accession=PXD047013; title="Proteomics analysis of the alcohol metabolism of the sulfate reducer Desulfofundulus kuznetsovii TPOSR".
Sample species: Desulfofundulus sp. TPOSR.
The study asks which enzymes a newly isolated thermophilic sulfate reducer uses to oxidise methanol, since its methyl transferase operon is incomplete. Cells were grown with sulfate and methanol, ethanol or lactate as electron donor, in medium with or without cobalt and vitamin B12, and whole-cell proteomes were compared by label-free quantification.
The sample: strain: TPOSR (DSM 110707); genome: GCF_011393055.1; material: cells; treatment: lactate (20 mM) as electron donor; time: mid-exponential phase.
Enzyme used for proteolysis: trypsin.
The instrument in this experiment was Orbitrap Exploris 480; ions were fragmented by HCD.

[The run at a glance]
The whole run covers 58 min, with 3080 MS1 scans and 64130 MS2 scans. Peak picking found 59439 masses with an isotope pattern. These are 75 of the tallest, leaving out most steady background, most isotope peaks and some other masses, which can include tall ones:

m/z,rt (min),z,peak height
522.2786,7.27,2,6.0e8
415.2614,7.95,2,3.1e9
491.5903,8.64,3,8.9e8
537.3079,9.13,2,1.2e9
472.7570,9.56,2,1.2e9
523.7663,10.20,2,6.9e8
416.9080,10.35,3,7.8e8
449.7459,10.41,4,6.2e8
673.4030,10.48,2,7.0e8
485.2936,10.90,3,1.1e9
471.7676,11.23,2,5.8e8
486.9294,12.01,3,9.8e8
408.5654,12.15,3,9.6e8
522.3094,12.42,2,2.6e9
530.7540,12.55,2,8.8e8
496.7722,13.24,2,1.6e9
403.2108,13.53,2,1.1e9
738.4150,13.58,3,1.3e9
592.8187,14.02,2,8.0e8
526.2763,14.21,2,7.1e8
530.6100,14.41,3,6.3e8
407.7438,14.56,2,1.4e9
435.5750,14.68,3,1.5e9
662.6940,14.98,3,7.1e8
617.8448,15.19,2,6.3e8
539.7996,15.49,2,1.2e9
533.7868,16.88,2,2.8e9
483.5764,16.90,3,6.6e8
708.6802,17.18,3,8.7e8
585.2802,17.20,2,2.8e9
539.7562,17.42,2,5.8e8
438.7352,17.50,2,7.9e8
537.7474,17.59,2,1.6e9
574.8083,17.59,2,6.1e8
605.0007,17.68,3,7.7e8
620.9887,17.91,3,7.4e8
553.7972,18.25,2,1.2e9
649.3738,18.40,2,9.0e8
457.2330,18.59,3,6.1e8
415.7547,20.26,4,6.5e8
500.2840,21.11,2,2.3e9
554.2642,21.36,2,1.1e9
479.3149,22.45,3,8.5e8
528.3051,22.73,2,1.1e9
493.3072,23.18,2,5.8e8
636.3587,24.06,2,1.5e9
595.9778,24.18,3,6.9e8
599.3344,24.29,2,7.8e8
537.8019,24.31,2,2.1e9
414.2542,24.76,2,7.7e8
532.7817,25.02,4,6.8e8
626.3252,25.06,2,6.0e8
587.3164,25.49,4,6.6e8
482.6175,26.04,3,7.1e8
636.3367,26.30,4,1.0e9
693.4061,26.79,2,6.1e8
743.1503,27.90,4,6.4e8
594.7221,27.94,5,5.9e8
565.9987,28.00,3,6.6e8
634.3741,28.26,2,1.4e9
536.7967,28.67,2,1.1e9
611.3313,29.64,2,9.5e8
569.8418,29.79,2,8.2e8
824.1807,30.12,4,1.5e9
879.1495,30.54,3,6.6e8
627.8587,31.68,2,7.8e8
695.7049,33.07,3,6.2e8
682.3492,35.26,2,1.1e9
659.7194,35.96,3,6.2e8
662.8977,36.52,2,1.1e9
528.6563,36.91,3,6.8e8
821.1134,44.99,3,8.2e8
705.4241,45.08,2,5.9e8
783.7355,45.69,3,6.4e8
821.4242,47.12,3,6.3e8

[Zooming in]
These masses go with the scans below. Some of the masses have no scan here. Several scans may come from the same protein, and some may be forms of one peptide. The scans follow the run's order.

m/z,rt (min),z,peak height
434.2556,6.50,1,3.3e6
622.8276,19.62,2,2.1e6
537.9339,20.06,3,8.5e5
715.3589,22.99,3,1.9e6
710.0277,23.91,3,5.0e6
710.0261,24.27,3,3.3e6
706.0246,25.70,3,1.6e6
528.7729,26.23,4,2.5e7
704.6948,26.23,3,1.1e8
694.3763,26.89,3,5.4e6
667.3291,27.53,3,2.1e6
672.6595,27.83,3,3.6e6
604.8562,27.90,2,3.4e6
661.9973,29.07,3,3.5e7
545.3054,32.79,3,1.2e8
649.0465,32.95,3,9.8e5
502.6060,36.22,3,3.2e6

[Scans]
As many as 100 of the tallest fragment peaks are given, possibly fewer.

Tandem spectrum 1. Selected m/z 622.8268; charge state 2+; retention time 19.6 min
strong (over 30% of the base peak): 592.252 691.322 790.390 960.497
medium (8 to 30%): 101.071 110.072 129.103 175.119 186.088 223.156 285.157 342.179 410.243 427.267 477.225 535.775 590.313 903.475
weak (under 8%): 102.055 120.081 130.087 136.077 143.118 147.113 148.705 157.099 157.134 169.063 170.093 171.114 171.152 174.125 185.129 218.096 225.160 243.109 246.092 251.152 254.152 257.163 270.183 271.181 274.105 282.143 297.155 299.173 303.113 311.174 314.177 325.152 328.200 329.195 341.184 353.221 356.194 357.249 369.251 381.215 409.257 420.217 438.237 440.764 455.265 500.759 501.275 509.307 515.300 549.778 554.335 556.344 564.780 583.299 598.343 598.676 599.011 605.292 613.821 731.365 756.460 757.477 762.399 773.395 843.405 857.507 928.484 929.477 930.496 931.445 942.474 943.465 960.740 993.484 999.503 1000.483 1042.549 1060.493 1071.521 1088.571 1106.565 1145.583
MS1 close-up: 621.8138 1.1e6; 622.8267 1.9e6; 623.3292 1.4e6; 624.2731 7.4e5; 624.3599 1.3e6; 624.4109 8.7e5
Top hit: VGQGIVVDGNMR (99%)
Interpreted peaks: 790.390 [y(7)], 691.322 [y(6)], 960.497 [y(9)], 592.252 [y(5)], 477.225 [y(4)], 101.071 [imm. Q], 903.475 [y(8)], 427.267 [a(5)], 342.179 [b(4)], 186.088 [int. GQ], 129.103 [a(2)], 285.157 [b(3)], 535.775 [y(10)-H2O(2+)], 175.119 [y(1)], 243.109 [int. GQG], 1145.583 [y(11)], 613.821 [parent-H2O(2+)], 455.265 [b(5)], 157.099 [b(2)], 299.173 [int. QGI], 246.092 [int. NM], 1071.521 [y(10)-NH3], 270.183 [int. GIV], 257.163 [a(3)], 438.237 [b(5)-NH3], 356.194 [int. GQGI], 143.118 [int. GI-CO], 171.114 [int. GI], 218.096 [int. NM-CO], 303.113 [int. GNM], 325.152 [b(4)-NH3], 369.251 [int. GIVV], 943.465 [y(9)-NH3], 554.335 [b(6)], 564.780 [y(11)-NH3(2+)]

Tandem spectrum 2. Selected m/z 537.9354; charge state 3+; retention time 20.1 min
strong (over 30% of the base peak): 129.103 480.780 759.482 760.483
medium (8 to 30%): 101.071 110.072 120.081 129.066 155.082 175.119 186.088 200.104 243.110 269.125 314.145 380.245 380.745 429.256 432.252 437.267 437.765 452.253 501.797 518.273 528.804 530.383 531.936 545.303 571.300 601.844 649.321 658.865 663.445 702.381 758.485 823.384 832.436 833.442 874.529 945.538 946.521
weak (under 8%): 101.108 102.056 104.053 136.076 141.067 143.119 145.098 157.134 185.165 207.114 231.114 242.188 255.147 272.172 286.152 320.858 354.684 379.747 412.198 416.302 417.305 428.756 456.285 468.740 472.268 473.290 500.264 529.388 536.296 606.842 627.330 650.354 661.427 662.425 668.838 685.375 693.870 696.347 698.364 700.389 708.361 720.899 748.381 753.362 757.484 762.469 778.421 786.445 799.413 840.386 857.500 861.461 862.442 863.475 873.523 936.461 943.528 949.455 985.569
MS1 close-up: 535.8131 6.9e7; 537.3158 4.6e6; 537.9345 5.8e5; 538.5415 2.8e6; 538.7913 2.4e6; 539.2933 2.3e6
Top hit: QFSDVVIDHANNPR (90%)
Interpreted peaks: 175.119 [y(1)], 120.081 [imm. F], 823.384 [y(7)], 571.300 [y(5)], 110.072 [imm. H], 101.071 [a(1)], 531.936 [parent-H2O(3+)], 518.273 [y(9)(2+)], 500.264 [y(4)], 936.461 [y(8)], 708.361 [y(6)], 668.838 [y(12)(2+)], 272.172 [y(2)], 412.198 [y(7)(2+)], 468.740 [y(8)(2+)], 286.152 [y(5)(2+)], 354.684 [y(6)(2+)], 255.147 [y(2)-NH3]

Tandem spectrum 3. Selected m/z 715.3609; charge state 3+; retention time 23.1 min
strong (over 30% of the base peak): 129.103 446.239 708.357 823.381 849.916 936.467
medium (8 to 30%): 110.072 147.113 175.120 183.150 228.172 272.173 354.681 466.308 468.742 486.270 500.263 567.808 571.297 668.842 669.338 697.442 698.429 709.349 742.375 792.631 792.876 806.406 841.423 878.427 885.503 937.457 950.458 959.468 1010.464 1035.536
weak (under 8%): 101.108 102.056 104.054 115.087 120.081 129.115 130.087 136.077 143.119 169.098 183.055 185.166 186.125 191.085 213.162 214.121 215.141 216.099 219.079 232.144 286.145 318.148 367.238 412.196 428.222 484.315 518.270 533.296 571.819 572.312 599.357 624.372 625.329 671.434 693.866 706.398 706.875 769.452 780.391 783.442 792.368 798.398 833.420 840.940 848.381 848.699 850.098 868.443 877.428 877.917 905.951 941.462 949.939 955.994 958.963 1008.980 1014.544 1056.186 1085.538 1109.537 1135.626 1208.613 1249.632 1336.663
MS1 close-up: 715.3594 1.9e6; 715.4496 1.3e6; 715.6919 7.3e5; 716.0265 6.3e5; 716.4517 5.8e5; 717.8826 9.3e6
Relative to scan 2, the neutral mass is about 532.28 Da heavier. Recurring here: that scan's y(6), y(6)(2+), y(7), y(7)(2+), y(8), y(8)(2+), y(9)(2+) and y(12)(2+).
Top hit: KVW(diox)SQFSDVVIDHANNPR (90%)
Interpreted peaks: 849.916 [y(15)(2+)], 446.239 [b(3)], 823.381 [y(7)], 936.467 [y(8)], 708.357 [y(6)], 709.349 [parent-H2O(3+)], 175.120 [y(1)], 571.297 [y(5)], 1035.536 [y(9)], 1010.464 [b(8)], 354.681 [y(6)(2+)], 110.072 [imm. H], 272.173 [y(2)], 742.375 [y(13)(2+)], 468.742 [y(8)(2+)], 959.468 [y(16)(2+) M+1], 567.808 [y(10)(2+)], 669.338 [y(12)(2+) M+1], 668.842 [y(12)(2+)], 806.406 [y(14)(2+)], 500.263 [y(4)], 228.172 [b(2)], 1109.537 [b(9)], 412.196 [y(7)(2+)], 1208.613 [b(10)], 518.270 [y(9)(2+)], 1336.663 [y(12)], 958.963 [y(16)(2+)], 129.115 [imm. R], 120.081 [imm. F], 949.939 [y(16)-H2O(2+)], 1249.632 [y(11)], 216.099 [int. SQ], 185.166 [int. VI-CO], 625.329 [y(11)(2+)], 101.108 [a(1)], 877.428 [b(7)-H2O], 213.162 [int. VI], 318.148 [int. VW(diox)]

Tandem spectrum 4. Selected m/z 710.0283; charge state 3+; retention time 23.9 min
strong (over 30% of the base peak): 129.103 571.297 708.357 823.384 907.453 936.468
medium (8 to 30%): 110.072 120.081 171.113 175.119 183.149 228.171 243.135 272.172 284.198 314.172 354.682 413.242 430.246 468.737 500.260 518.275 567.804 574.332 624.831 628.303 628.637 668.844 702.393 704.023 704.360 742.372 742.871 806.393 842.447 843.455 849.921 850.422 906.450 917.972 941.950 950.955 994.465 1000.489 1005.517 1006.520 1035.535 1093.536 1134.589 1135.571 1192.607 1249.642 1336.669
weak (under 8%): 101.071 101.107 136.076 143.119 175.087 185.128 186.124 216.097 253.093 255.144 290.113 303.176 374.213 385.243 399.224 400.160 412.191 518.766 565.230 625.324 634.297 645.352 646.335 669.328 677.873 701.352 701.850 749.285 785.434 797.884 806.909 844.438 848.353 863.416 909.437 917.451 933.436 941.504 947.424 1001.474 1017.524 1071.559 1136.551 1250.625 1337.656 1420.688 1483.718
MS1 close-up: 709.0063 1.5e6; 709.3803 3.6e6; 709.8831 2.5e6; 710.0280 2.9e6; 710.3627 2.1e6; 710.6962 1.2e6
Against scan 3, the neutral mass is about 16.00 Da lighter. Shared peaks include scan 3's y(10)(2+), y(11), y(11)(2+), y(12), y(12)(2+), y(13)(2+), y(14)(2+) and y(15)(2+). Moved by the same mass, divided by the ion's charge: that scan's b(3) to 430.246, b(8) to 994.465, b(9) to 1093.536, b(10) to 1192.607, y(16)(2+) to 950.955.
Top hit: KVW(ox)SQFSDVVIDHANNPR (90%)
Interpreted peaks: 823.384 [y(7)], 708.357 [y(6)], 936.468 [y(8)], 571.297 [y(5)], 850.422 [y(15)(2+) M+1], 994.465 [b(8)], 941.950 [y(16)-H2O(2+)], 1035.535 [y(9)], 354.682 [y(6)(2+)], 110.072 [imm. H], 1093.536 [b(9)], 704.360 [parent-H2O(3+) M+1], 500.260 [y(4)], 950.955 [y(16)(2+)], 849.921 [y(15)(2+)], 468.737 [y(8)(2+)], 1336.669 [y(12)], 272.172 [y(2)], 742.871 [y(13)(2+) M+1], 430.246 [b(3)], 1192.607 [b(10)], 1249.642 [y(11)], 742.372 [y(13)(2+)], 228.171 [b(2)], 567.804 [y(10)(2+)], 1000.489 [y(17)(2+)], 704.023 [parent-H2O(3+)], 175.119 [y(1)], 120.081 [imm. F], 668.844 [y(12)(2+)], 806.393 [y(14)(2+)], 314.172 [int. DVV], 518.275 [y(9)(2+)], 625.324 [y(11)(2+)], 797.884 [y(14)-NH3(2+)], 101.107 [a(1)], 101.071 [imm. Q], 701.850 [b(12)-H2O(2+)], 863.416 [b(15)-NH3(2+)], 253.093 [int. DH], 216.097 [int. SQ], 290.113 [int. W(ox)S], 412.191 [y(7)(2+)], 255.144 [y(2)-NH3], 1017.524 [y(9)-H2O]

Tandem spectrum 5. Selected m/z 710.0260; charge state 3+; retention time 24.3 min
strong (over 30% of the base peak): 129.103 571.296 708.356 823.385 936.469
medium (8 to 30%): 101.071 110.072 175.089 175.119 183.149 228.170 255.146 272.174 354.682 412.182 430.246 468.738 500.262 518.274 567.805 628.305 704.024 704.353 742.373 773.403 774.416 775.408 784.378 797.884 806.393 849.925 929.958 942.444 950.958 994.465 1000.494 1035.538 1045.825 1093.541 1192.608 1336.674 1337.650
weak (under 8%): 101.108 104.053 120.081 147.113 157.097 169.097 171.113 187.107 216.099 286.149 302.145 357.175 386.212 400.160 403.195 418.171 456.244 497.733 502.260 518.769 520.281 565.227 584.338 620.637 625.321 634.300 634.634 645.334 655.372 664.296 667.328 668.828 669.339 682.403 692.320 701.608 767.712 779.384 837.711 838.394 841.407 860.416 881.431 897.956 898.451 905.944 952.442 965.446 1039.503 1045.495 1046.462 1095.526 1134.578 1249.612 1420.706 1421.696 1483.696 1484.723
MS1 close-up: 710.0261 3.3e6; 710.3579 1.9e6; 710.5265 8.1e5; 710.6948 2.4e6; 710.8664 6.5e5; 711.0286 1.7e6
The same precursor as scan 4 and at about the same time. The peaks in common include scan 4's y(11)(2+), y(12), y(12)(2+), y(13)(2+), y(14)(2+), y(15)(2+), y(16)(2+) and y(17)(2+).
Top hit: KVW(ox)SQFSDVVIDHANNPR (90%)
Interpreted peaks: 823.385 [y(7)], 708.356 [y(6)], 936.469 [y(8)], 571.296 [y(5)], 950.958 [y(16)(2+)], 354.682 [y(6)(2+)], 994.465 [b(8)], 1035.538 [y(9)], 849.925 [y(15)(2+)], 1093.541 [b(9)], 255.146 [y(2)-NH3], 704.353 [parent-NH3(3+)], 1192.608 [b(10)], 468.738 [y(8)(2+)], 110.072 [imm. H], 742.373 [y(13)(2+)], 500.262 [y(4)], 806.393 [y(14)(2+)], 430.246 [b(3)], 567.805 [y(10)(2+)], 1000.494 [y(17)(2+)], 272.174 [y(2)], 518.274 [y(9)(2+)], 1336.674 [y(12)], 628.305 [b(5)-NH3], 704.024 [parent-H2O(3+)], 942.444 [y(16)-NH3(2+)], 175.119 [y(1)], 228.170 [b(2)], 797.884 [y(14)-NH3(2+)], 101.071 [imm. Q], 668.828 [y(12)(2+)], 120.081 [imm. F], 841.407 [y(15)-NH3(2+)], 286.149 [y(5)(2+)], 386.212 [y(3)], 645.334 [b(5)], 1420.706 [b(12)], 779.384 [b(13)(2+)], 403.195 [y(7)-H2O(2+)], 216.099 [int. SQ], 418.171 [int. W(ox)SQ], 1249.612 [y(11)], 625.321 [y(11)(2+)], 667.328 [y(17)(3+)], 101.108 [a(1)], 400.160 [int. W(ox)SQ-H2O], 497.733 [b(8)(2+)]

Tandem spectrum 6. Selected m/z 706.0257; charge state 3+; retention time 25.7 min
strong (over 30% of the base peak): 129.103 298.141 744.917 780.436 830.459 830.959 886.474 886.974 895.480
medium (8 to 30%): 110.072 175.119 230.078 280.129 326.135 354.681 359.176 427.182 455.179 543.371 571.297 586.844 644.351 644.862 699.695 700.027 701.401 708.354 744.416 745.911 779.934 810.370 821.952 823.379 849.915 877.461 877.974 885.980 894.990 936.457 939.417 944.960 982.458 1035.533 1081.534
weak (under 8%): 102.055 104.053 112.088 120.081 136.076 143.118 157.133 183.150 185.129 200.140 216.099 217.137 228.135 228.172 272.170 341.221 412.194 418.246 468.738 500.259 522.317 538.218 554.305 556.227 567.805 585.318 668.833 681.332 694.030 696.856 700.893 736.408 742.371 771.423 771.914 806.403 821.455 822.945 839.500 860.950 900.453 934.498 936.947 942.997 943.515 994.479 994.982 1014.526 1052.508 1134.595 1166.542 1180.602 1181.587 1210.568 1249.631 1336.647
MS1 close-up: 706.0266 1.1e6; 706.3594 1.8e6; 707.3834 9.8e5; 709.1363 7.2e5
Relative to scan 5, the neutral mass is about 12.00 Da lighter. The peaks in common include that scan's y(9), y(10)(2+), y(11), y(12), y(12)(2+), y(13)(2+), y(14)(2+) and y(15)(2+). Moved by the same mass, divided by the ion's charge: scan 5's b(3) to 418.246, b(8) to 982.458, b(9) to 1081.534, b(10) to 1180.602, y(16)(2+) to 944.960.
Top hit: KVW(kyn)SQFSDVVIDHANNPR (90%)
Interpreted peaks: 936.457 [y(8)], 700.027 [parent-H2O(3+)], 823.379 [y(7)], 175.119 [y(1)], 708.354 [y(6)], 849.915 [y(15)(2+)], 944.960 [y(16)(2+)], 982.458 [b(8)], 1035.533 [y(9)], 571.297 [y(5)], 110.072 [imm. H], 1081.534 [b(9)], 354.681 [y(6)(2+)], 742.371 [y(13)(2+)], 1180.602 [b(10)], 500.259 [y(4)], 994.982 [y(17)(2+) M+1], 567.805 [y(10)(2+)], 120.081 [imm. F], 412.194 [y(7)(2+)], 468.738 [y(8)(2+)], 228.172 [b(2)], 668.833 [y(12)(2+)], 806.403 [y(14)(2+)], 1134.595 [y(10)], 1336.647 [y(12)], 994.479 [y(17)(2+)], 272.170 [y(2)], 418.246 [b(3)], 112.088 [imm. R-NH3], 1249.631 [y(11)]

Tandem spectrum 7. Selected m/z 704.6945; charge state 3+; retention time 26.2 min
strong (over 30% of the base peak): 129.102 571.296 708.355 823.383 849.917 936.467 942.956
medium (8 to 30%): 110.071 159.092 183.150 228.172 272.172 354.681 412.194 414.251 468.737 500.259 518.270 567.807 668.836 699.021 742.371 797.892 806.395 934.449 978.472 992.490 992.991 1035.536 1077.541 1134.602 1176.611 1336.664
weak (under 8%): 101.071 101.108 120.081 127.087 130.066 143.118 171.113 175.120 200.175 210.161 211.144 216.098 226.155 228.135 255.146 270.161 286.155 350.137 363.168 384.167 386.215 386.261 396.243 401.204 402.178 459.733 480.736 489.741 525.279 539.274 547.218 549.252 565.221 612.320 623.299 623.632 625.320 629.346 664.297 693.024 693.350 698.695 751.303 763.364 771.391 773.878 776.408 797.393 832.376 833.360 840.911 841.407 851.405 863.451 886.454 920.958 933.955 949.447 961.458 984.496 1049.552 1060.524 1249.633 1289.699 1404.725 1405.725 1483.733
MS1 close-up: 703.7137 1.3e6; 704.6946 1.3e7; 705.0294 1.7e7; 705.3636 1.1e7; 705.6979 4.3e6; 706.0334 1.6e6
Relative to scan 6, the neutral mass is about 3.99 Da lighter. The peaks in common include scan 6's y(10), y(10)(2+), y(11), y(12), y(12)(2+), y(13)(2+), y(14)(2+) and y(15)(2+). Moved by the same mass, divided by the ion's charge: scan 6's b(3) to 414.251, b(8) to 978.472, b(9) to 1077.541, b(10) to 1176.611, y(16)(2+) to 942.956.
Top hit: KVWSQFSDVVIDHANNPR (99%)
Interpreted peaks: 823.383 [y(7)], 942.956 [y(16)(2+)], 936.467 [y(8)], 708.355 [y(6)], 849.917 [y(15)(2+)], 571.296 [y(5)], 1035.536 [y(9)], 978.472 [b(8)], 354.681 [y(6)(2+)], 1077.541 [b(9)], 742.371 [y(13)(2+)], 500.259 [y(4)], 468.737 [y(8)(2+)], 992.991 [y(17)(2+) M+1], 1176.611 [b(10)], 1336.664 [y(12)], 934.449 [y(16)-NH3(2+)], 699.021 [parent-NH3(3+)], 110.071 [imm. H], 228.172 [b(2)], 272.172 [y(2)], 668.836 [y(12)(2+)], 567.807 [y(10)(2+)], 159.092 [imm. W], 412.194 [y(7)(2+)], 806.395 [y(14)(2+)], 992.490 [y(17)(2+)], 518.270 [y(9)(2+)], 414.251 [b(3)], 1134.602 [y(10)], 101.108 [a(1)], 1249.633 [y(11)], 1483.733 [y(13)], 698.695 [parent-H2O(3+)], 101.071 [imm. Q], 216.098 [int. SQ], 1405.725 [b(12) M+1], 933.955 [y(16)-H2O(2+)], 1404.725 [b(12)], 629.346 [b(5)], 841.407 [y(15)-NH3(2+)], 210.161 [b(2)-H2O], 797.393 [y(14)-H2O(2+)], 402.178 [int. WSQ], 776.408 [b(6)], 120.081 [imm. F], 384.167 [int. WSQ-H2O], 255.146 [y(2)-NH3], 286.155 [y(5)(2+)], 840.911 [y(15)-H2O(2+)], 625.320 [y(11)(2+)], 363.168 [int. SQF], 175.120 [y(1)], 771.391 [b(13)(2+)], 211.144 [b(2)-NH3], 396.243 [b(3)-H2O], 920.958 [b(16)(2+)], 386.215 [y(3)], 489.741 [b(8)(2+)], 200.175 [a(2)], 401.204 [int. SDVV], 1049.552 [a(9)], 539.274 [b(9)(2+)], 459.733 [y(8)-H2O(2+)], 863.451 [b(7)], 350.137 [int. FSD], 612.320 [b(5)-NH3], 1289.699 [b(11)], 480.736 [b(8)-H2O(2+)]

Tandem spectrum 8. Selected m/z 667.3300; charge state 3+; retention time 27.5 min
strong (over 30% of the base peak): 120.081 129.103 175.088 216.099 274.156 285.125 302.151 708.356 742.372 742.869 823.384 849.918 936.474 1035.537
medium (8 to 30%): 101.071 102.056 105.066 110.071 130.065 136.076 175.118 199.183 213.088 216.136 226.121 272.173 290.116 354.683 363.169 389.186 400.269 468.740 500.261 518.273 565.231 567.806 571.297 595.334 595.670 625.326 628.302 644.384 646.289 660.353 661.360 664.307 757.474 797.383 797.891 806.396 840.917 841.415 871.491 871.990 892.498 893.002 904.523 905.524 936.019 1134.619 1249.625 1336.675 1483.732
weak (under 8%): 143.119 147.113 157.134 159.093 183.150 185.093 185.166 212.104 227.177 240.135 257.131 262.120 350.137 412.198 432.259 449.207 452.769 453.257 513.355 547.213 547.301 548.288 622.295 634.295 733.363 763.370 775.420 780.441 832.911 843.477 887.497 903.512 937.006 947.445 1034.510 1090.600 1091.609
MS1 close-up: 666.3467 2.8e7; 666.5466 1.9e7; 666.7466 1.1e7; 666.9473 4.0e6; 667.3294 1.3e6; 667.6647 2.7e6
Compared with scan 5, this peptide measures about 128.09 Da lighter. The peaks in common include scan 5's y(9)(2+), y(10)(2+), y(11), y(11)(2+), y(12), y(13)(2+), y(14)(2+) and y(15)(2+). Shifted by that mass: scan 5's b(3) to 302.151 (b(2) here).
Top hit: VW(ox)SQFSDVVIDHANNPR (75%)
Interpreted peaks: 849.918 [y(15)(2+)], 936.474 [y(8)], 823.384 [y(7)], 302.151 [b(2)], 708.356 [y(6)], 274.156 [a(2)], 1035.537 [y(9)], 120.081 [imm. F], 216.099 [int. SQ], 742.869 [y(13)(2+) M+1], 742.372 [y(13)(2+)], 571.297 [y(5)], 272.173 [y(2)], 806.396 [y(14)(2+)], 797.891 [y(14)-NH3(2+)], 1336.675 [y(12)], 175.118 [y(1)], 567.806 [y(10)(2+)], 101.071 [imm. Q], 110.071 [imm. H], 500.261 [y(4)], 518.273 [y(9)(2+)], 841.415 [y(15)-NH3(2+)], 1483.732 [y(13)], 797.383 [y(14)-H2O(2+)], 1134.619 [y(10)], 1249.625 [y(11)], 363.169 [int. SQF], 625.326 [y(11)(2+)], 354.683 [y(6)(2+)], 468.740 [y(8)(2+)], 646.289 [b(5)-H2O], 840.917 [y(15)-H2O(2+)], 389.186 [b(3)], 290.116 [int. W(ox)S], 664.307 [b(5)], 449.207 [int. FSDV], 412.198 [y(7)(2+)], 733.363 [y(13)-H2O(2+)], 350.137 [int. FSD], 212.104 [int. NP], 159.093 [imm. W], 262.120 [int. W(ox)S-CO]

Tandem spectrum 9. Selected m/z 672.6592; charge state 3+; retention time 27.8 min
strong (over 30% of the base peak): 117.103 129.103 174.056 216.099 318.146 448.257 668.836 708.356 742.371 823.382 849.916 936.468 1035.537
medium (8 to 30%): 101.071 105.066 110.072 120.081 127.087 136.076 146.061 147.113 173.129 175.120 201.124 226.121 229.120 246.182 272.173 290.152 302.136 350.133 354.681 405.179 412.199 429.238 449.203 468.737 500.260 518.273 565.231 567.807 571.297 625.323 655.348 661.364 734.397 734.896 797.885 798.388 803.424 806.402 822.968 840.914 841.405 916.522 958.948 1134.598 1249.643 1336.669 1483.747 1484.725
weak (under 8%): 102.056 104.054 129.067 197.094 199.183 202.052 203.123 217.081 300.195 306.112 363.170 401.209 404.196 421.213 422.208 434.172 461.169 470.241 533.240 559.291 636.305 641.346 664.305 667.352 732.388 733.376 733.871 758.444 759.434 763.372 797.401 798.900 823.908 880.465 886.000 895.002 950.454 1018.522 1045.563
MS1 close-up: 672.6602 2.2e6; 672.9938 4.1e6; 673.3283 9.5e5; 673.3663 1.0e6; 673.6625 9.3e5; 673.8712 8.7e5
Relative to scan 3, the neutral mass is about 128.11 Da lighter. Recurring here: that scan's y(11), y(11)(2+), y(12), y(12)(2+), y(13)(2+), y(14)(2+), y(15)(2+) and y(16)(2+).
Top hit: VW(diox)SQFSDVVIDHANNPR (90%)
Interpreted peaks: 936.468 [y(8)], 823.382 [y(7)], 708.356 [y(6)], 849.916 [y(15)(2+)], 1035.537 [y(9)], 742.371 [y(13)(2+)], 318.146 [b(2)], 668.836 [y(12)(2+)], 216.099 [int. SQ], 571.297 [y(5)], 201.124 [int. ID-CO], 120.081 [imm. F], 1336.669 [y(12)], 500.260 [y(4)], 272.173 [y(2)], 1134.598 [y(10)], 567.807 [y(10)(2+)], 798.388 [y(14)-NH3(2+) M+1], 1249.643 [y(11)], 518.273 [y(9)(2+)], 468.737 [y(8)(2+)], 797.885 [y(14)-NH3(2+)], 841.405 [y(15)-NH3(2+)], 405.179 [b(3)], 354.681 [y(6)(2+)], 625.323 [y(11)(2+)], 175.120 [y(1)], 449.203 [int. FSDV], 1483.747 [y(13)], 958.948 [y(16)(2+)], 101.071 [imm. Q], 350.133 [int. FSD], 302.136 [int. SDV], 806.402 [y(14)(2+)], 290.152 [a(2)], 840.914 [y(15)-H2O(2+)], 229.120 [int. ID], 110.072 [imm. H], 412.199 [y(7)(2+)], 363.170 [int. SQF], 797.401 [y(14)-H2O(2+)], 559.291 [y(10)-NH3(2+)], 533.240 [b(4)], 306.112 [int. W(diox)S], 434.172 [int. W(diox)SQ]

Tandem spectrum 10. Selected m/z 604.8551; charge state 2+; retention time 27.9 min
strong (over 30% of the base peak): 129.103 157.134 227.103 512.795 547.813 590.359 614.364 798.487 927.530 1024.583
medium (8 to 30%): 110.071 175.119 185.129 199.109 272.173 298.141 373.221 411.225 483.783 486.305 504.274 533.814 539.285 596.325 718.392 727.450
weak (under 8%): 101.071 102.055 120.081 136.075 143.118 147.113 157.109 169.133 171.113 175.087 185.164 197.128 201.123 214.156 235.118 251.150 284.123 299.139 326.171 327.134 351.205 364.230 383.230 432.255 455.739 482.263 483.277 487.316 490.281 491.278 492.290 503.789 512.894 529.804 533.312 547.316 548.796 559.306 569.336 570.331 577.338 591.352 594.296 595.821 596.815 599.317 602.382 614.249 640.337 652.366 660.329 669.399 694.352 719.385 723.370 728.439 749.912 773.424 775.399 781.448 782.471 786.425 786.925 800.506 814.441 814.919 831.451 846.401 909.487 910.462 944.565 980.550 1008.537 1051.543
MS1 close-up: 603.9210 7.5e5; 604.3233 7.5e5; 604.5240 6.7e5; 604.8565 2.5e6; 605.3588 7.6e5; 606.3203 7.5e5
Top hit: ALPEALQITPR (99%)
Interpreted peaks: 512.795 [y(9)(2+)], 798.487 [y(7)], 1024.583 [y(9)], 614.364 [y(5)], 227.103 [int. PE], 157.134 [a(2)], 927.530 [y(8)], 727.450 [y(6)], 298.141 [int. PEA], 199.109 [int. TP], 486.305 [y(4)], 373.221 [y(3)], 175.119 [y(1)], 185.129 [b(2)], 411.225 [b(4)], 272.173 [y(2)], 539.285 [int. PEALQ], 503.789 [y(9)-H2O(2+)], 102.055 [imm. E], 577.338 [b(6)-H2O], 383.230 [a(4)], 652.366 [int. PEALQI], 569.336 [y(10)(2+)], 482.263 [b(5)], 101.071 [imm. Q], 171.113 [int. TP-CO], 157.109 [y(1)-H2O], 364.230 [y(6)(2+)]

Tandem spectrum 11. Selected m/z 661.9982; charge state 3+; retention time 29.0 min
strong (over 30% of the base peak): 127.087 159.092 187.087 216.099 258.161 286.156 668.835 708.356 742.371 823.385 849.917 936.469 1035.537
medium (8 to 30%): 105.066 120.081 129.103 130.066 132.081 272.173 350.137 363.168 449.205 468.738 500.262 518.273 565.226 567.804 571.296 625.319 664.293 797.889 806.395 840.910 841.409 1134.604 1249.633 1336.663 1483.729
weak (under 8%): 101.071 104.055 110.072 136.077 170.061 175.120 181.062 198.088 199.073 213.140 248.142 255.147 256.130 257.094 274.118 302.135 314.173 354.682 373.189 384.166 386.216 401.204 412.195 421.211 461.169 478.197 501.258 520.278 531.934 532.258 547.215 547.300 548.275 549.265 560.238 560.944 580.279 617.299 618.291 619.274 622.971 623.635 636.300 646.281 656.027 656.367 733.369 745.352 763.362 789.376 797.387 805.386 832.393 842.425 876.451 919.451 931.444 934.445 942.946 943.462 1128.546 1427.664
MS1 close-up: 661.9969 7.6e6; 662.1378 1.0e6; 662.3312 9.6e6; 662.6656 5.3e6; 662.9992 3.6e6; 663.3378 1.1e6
Against scan 9, the neutral mass is about 31.98 Da lighter. Shared peaks include that scan's y(11), y(11)(2+), y(12), y(12)(2+), y(13), y(13)(2+), y(14)(2+) and y(15)(2+). Shifted by that mass: that scan's b(2) to 286.156, b(3) to 373.189.
Top hit: VWSQFSDVVIDHANNPR (99%)
Interpreted peaks: 849.917 [y(15)(2+)], 258.161 [a(2)], 823.385 [y(7)], 936.469 [y(8)], 286.156 [b(2)], 708.356 [y(6)], 1035.537 [y(9)], 742.371 [y(13)(2+)], 216.099 [int. SQ], 159.092 [imm. W], 668.835 [y(12)(2+)], 571.296 [y(5)], 797.889 [y(14)-NH3(2+)], 1336.663 [y(12)], 567.804 [y(10)(2+)], 841.409 [y(15)-NH3(2+)], 1134.604 [y(10)], 500.262 [y(4)], 1483.729 [y(13)], 1249.633 [y(11)], 272.173 [y(2)], 806.395 [y(14)(2+)], 625.319 [y(11)(2+)], 468.738 [y(8)(2+)], 363.168 [int. SQF], 518.273 [y(9)(2+)], 840.910 [y(15)-H2O(2+)], 120.081 [imm. F], 350.137 [int. FSD], 449.205 [int. FSDV], 797.387 [y(14)-H2O(2+)], 302.135 [int. SDV], 354.682 [y(6)(2+)], 101.071 [imm. Q], 373.189 [b(3)], 386.216 [y(3)], 401.204 [int. SDVV], 412.195 [y(7)(2+)], 175.120 [y(1)], 934.445 [y(16)-NH3(2+)], 733.369 [y(13)-H2O(2+)], 110.072 [imm. H], 198.088 [int. SQ-H2O], 255.147 [y(2)-NH3], 314.173 [int. DVV], 478.197 [int. QFSD], 274.118 [int. WS]

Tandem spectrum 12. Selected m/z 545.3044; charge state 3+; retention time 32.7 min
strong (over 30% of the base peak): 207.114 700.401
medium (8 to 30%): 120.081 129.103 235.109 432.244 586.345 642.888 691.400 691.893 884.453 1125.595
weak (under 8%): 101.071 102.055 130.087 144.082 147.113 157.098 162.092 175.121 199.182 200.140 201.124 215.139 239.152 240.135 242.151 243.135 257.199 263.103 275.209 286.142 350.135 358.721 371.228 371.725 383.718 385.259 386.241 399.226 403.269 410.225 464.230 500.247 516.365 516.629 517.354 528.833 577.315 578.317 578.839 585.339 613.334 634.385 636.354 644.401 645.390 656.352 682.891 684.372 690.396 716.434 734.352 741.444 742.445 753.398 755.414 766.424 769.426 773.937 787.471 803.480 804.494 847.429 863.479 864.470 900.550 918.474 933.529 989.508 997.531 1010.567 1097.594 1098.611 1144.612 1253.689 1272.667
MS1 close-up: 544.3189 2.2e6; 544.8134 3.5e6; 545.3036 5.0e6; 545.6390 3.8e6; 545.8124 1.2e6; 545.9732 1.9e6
Top hit: SFDLDK(fo)LAAELQKK (85%)
Interpreted peaks: 207.114 [a(2)], 700.401 [y(12)(2+)], 129.103 [y(1)-H2O], 642.888 [y(11)(2+)], 120.081 [imm. F], 235.109 [b(2)], 691.400 [y(12)-H2O(2+)], 691.893 [y(12)-NH3(2+)], 586.345 [y(10)(2+)], 773.937 [y(13)(2+)], 275.209 [y(2)], 716.434 [y(6)], 350.135 [b(3)], 147.113 [y(1)], 528.833 [y(9)(2+)], 645.390 [y(5)], 263.103 [int. FD], 734.352 [b(6)], 130.087 [y(1)-NH3], 101.071 [imm. Q], 787.471 [y(7)], 242.151 [int. LQ], 403.269 [y(3)], 102.055 [imm. E], 386.241 [y(3)-NH3], 257.199 [y(2)-H2O], 385.259 [y(3)-H2O], 900.550 [y(8)], 215.139 [int. EL-CO], 989.508 [b(9)], 847.429 [b(7)], 358.721 [y(6)(2+)], 918.474 [b(8)], 243.135 [int. EL]

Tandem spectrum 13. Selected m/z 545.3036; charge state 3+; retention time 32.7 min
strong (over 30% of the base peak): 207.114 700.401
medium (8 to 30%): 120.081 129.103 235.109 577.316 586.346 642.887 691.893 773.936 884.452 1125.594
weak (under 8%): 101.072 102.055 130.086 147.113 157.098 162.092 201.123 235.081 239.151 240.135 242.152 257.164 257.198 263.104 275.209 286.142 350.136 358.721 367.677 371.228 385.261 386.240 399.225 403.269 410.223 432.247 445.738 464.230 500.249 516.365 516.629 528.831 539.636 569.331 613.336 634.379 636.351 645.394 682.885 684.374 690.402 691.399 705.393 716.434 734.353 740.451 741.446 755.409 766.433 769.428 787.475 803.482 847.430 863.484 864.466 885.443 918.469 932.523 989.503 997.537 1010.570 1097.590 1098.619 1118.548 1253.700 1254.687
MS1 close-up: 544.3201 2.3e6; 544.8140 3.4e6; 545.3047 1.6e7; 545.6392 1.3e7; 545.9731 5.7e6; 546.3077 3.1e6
The same precursor as scan 12 and at about the same time. Shared peaks include that scan's y(6), y(6)(2+), y(7), y(9)(2+), y(10)(2+), y(11)(2+), y(12)(2+) and y(13)(2+).
Top hit: SFDLDK(fo)LAAELQKK (85%)
Interpreted peaks: 700.401 [y(12)(2+)], 207.114 [a(2)], 642.887 [y(11)(2+)], 129.103 [y(1)-H2O], 120.081 [imm. F], 235.109 [b(2)], 586.346 [y(10)(2+)], 773.936 [y(13)(2+)], 691.893 [y(12)-NH3(2+)], 275.209 [y(2)], 350.136 [b(3)], 691.399 [y(12)-H2O(2+)], 147.113 [y(1)], 716.434 [y(6)], 516.365 [y(4)], 528.831 [y(9)(2+)], 645.394 [y(5)], 734.353 [b(6)], 403.269 [y(3)], 787.475 [y(7)], 263.104 [int. FD], 130.086 [y(1)-NH3], 634.379 [y(11)-NH3(2+)], 101.072 [imm. Q], 257.198 [y(2)-H2O], 102.055 [imm. E], 242.152 [int. LQ], 918.469 [b(8)], 847.430 [b(7)], 1118.548 [b(10)], 386.240 [y(3)-NH3], 257.164 [int. QK], 385.261 [y(3)-H2O], 367.677 [b(6)(2+)], 989.503 [b(9)], 358.721 [y(6)(2+)], 539.636 [parent-NH3(3+)]

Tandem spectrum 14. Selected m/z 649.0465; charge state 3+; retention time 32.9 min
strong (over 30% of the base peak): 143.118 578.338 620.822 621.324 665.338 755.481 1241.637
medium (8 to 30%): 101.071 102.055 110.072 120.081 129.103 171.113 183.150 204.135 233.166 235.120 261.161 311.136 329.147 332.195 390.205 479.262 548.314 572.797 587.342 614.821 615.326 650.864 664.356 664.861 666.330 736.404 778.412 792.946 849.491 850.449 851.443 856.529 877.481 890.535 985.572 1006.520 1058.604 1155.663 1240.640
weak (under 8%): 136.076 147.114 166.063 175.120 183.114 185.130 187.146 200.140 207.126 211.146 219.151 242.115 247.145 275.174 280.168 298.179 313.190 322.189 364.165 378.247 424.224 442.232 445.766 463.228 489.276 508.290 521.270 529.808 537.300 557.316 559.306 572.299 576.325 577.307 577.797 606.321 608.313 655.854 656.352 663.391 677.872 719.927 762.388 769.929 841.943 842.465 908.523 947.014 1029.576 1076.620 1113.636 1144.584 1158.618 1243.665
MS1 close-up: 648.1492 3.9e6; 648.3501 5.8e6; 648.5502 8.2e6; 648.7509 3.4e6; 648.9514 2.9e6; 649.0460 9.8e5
Top hit: FVIIGNSAAGVAAVETLRR at M+1 (80%)
Interpreted peaks: 120.081 [imm. F], 736.404 [y(15)(2+)], 792.946 [y(16)(2+)], 849.491 [y(17)(2+)], 102.055 [imm. E], 247.145 [b(2)], 175.120 [y(1)], 219.151 [a(2)], 1029.576 [b(11)]

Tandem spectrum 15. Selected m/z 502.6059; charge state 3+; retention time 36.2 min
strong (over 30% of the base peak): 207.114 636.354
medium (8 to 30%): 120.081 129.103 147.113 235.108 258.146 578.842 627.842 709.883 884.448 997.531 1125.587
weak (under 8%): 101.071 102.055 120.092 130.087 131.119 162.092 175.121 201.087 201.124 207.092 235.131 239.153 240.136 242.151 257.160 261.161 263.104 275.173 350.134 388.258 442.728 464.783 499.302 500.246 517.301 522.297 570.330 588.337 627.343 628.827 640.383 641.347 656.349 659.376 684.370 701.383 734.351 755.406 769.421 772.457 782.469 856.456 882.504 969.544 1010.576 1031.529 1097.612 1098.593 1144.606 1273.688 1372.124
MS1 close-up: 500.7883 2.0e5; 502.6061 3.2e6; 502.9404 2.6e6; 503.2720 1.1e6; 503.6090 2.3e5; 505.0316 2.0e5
Top hit: unidentified

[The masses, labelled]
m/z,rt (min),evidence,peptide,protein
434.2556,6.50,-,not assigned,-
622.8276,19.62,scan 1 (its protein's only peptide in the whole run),VGQGIVVDGNMR,Pyridine nucleotide-disulphide oxidoreductase (A0A1M6AKN4) (rests on one peptide)
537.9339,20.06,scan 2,QFSDVVIDHANNPR,Nitrogen fixation protein NifU (A0A1M6I8N6)
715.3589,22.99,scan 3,KVW(diox)SQFSDVVIDHANNPR,Nitrogen fixation protein NifU (A0A1M6I8N6)
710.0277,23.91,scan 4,KVW(ox)SQFSDVVIDHANNPR,Nitrogen fixation protein NifU (A0A1M6I8N6)
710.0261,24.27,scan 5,KVW(ox)SQFSDVVIDHANNPR,Nitrogen fixation protein NifU (A0A1M6I8N6)
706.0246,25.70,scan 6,KVW(kyn)SQFSDVVIDHANNPR,Nitrogen fixation protein NifU (A0A1M6I8N6)
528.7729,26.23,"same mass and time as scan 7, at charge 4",KVWSQFSDVVIDHANNPR,Nitrogen fixation protein NifU (A0A1M6I8N6)
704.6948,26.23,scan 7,KVWSQFSDVVIDHANNPR,Nitrogen fixation protein NifU (A0A1M6I8N6)
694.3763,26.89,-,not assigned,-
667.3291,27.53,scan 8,VW(ox)SQFSDVVIDHANNPR (uncertain),"Nitrogen fixation protein NifU (A0A1M6I8N6), if the peptide is right"
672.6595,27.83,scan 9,VW(diox)SQFSDVVIDHANNPR,Nitrogen fixation protein NifU (A0A1M6I8N6)
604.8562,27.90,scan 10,ALPEALQITPR,Nitrogen fixation protein NifU (A0A1M6I8N6)
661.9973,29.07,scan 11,VWSQFSDVVIDHANNPR,Nitrogen fixation protein NifU (A0A1M6I8N6)
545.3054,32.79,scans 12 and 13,SFDLDK(fo)LAAELQKK,Nitrogen fixation protein NifU (A0A1M6I8N6)
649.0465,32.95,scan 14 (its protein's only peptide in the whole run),FVIIGNSAAGVAAVETLRR at M+1 (uncertain),"Pyridine nucleotide-disulphide oxidoreductase (A0A1M6AKN4), if the peptide is right (rests on one peptide)"
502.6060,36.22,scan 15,not assigned,-

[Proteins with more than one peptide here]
- Scans 2, 3, 4, 5, 6, 7, 9, 10, 11, 12 and 13: 5 peptides of Nitrogen fixation protein NifU (SAMN02745219_02249, A0A1M6I8N6, Desulfofundulus thermosubterraneus). These scans cover residues 2-32 and 93-103 of its 155 residues. Scan 8 may belong here too.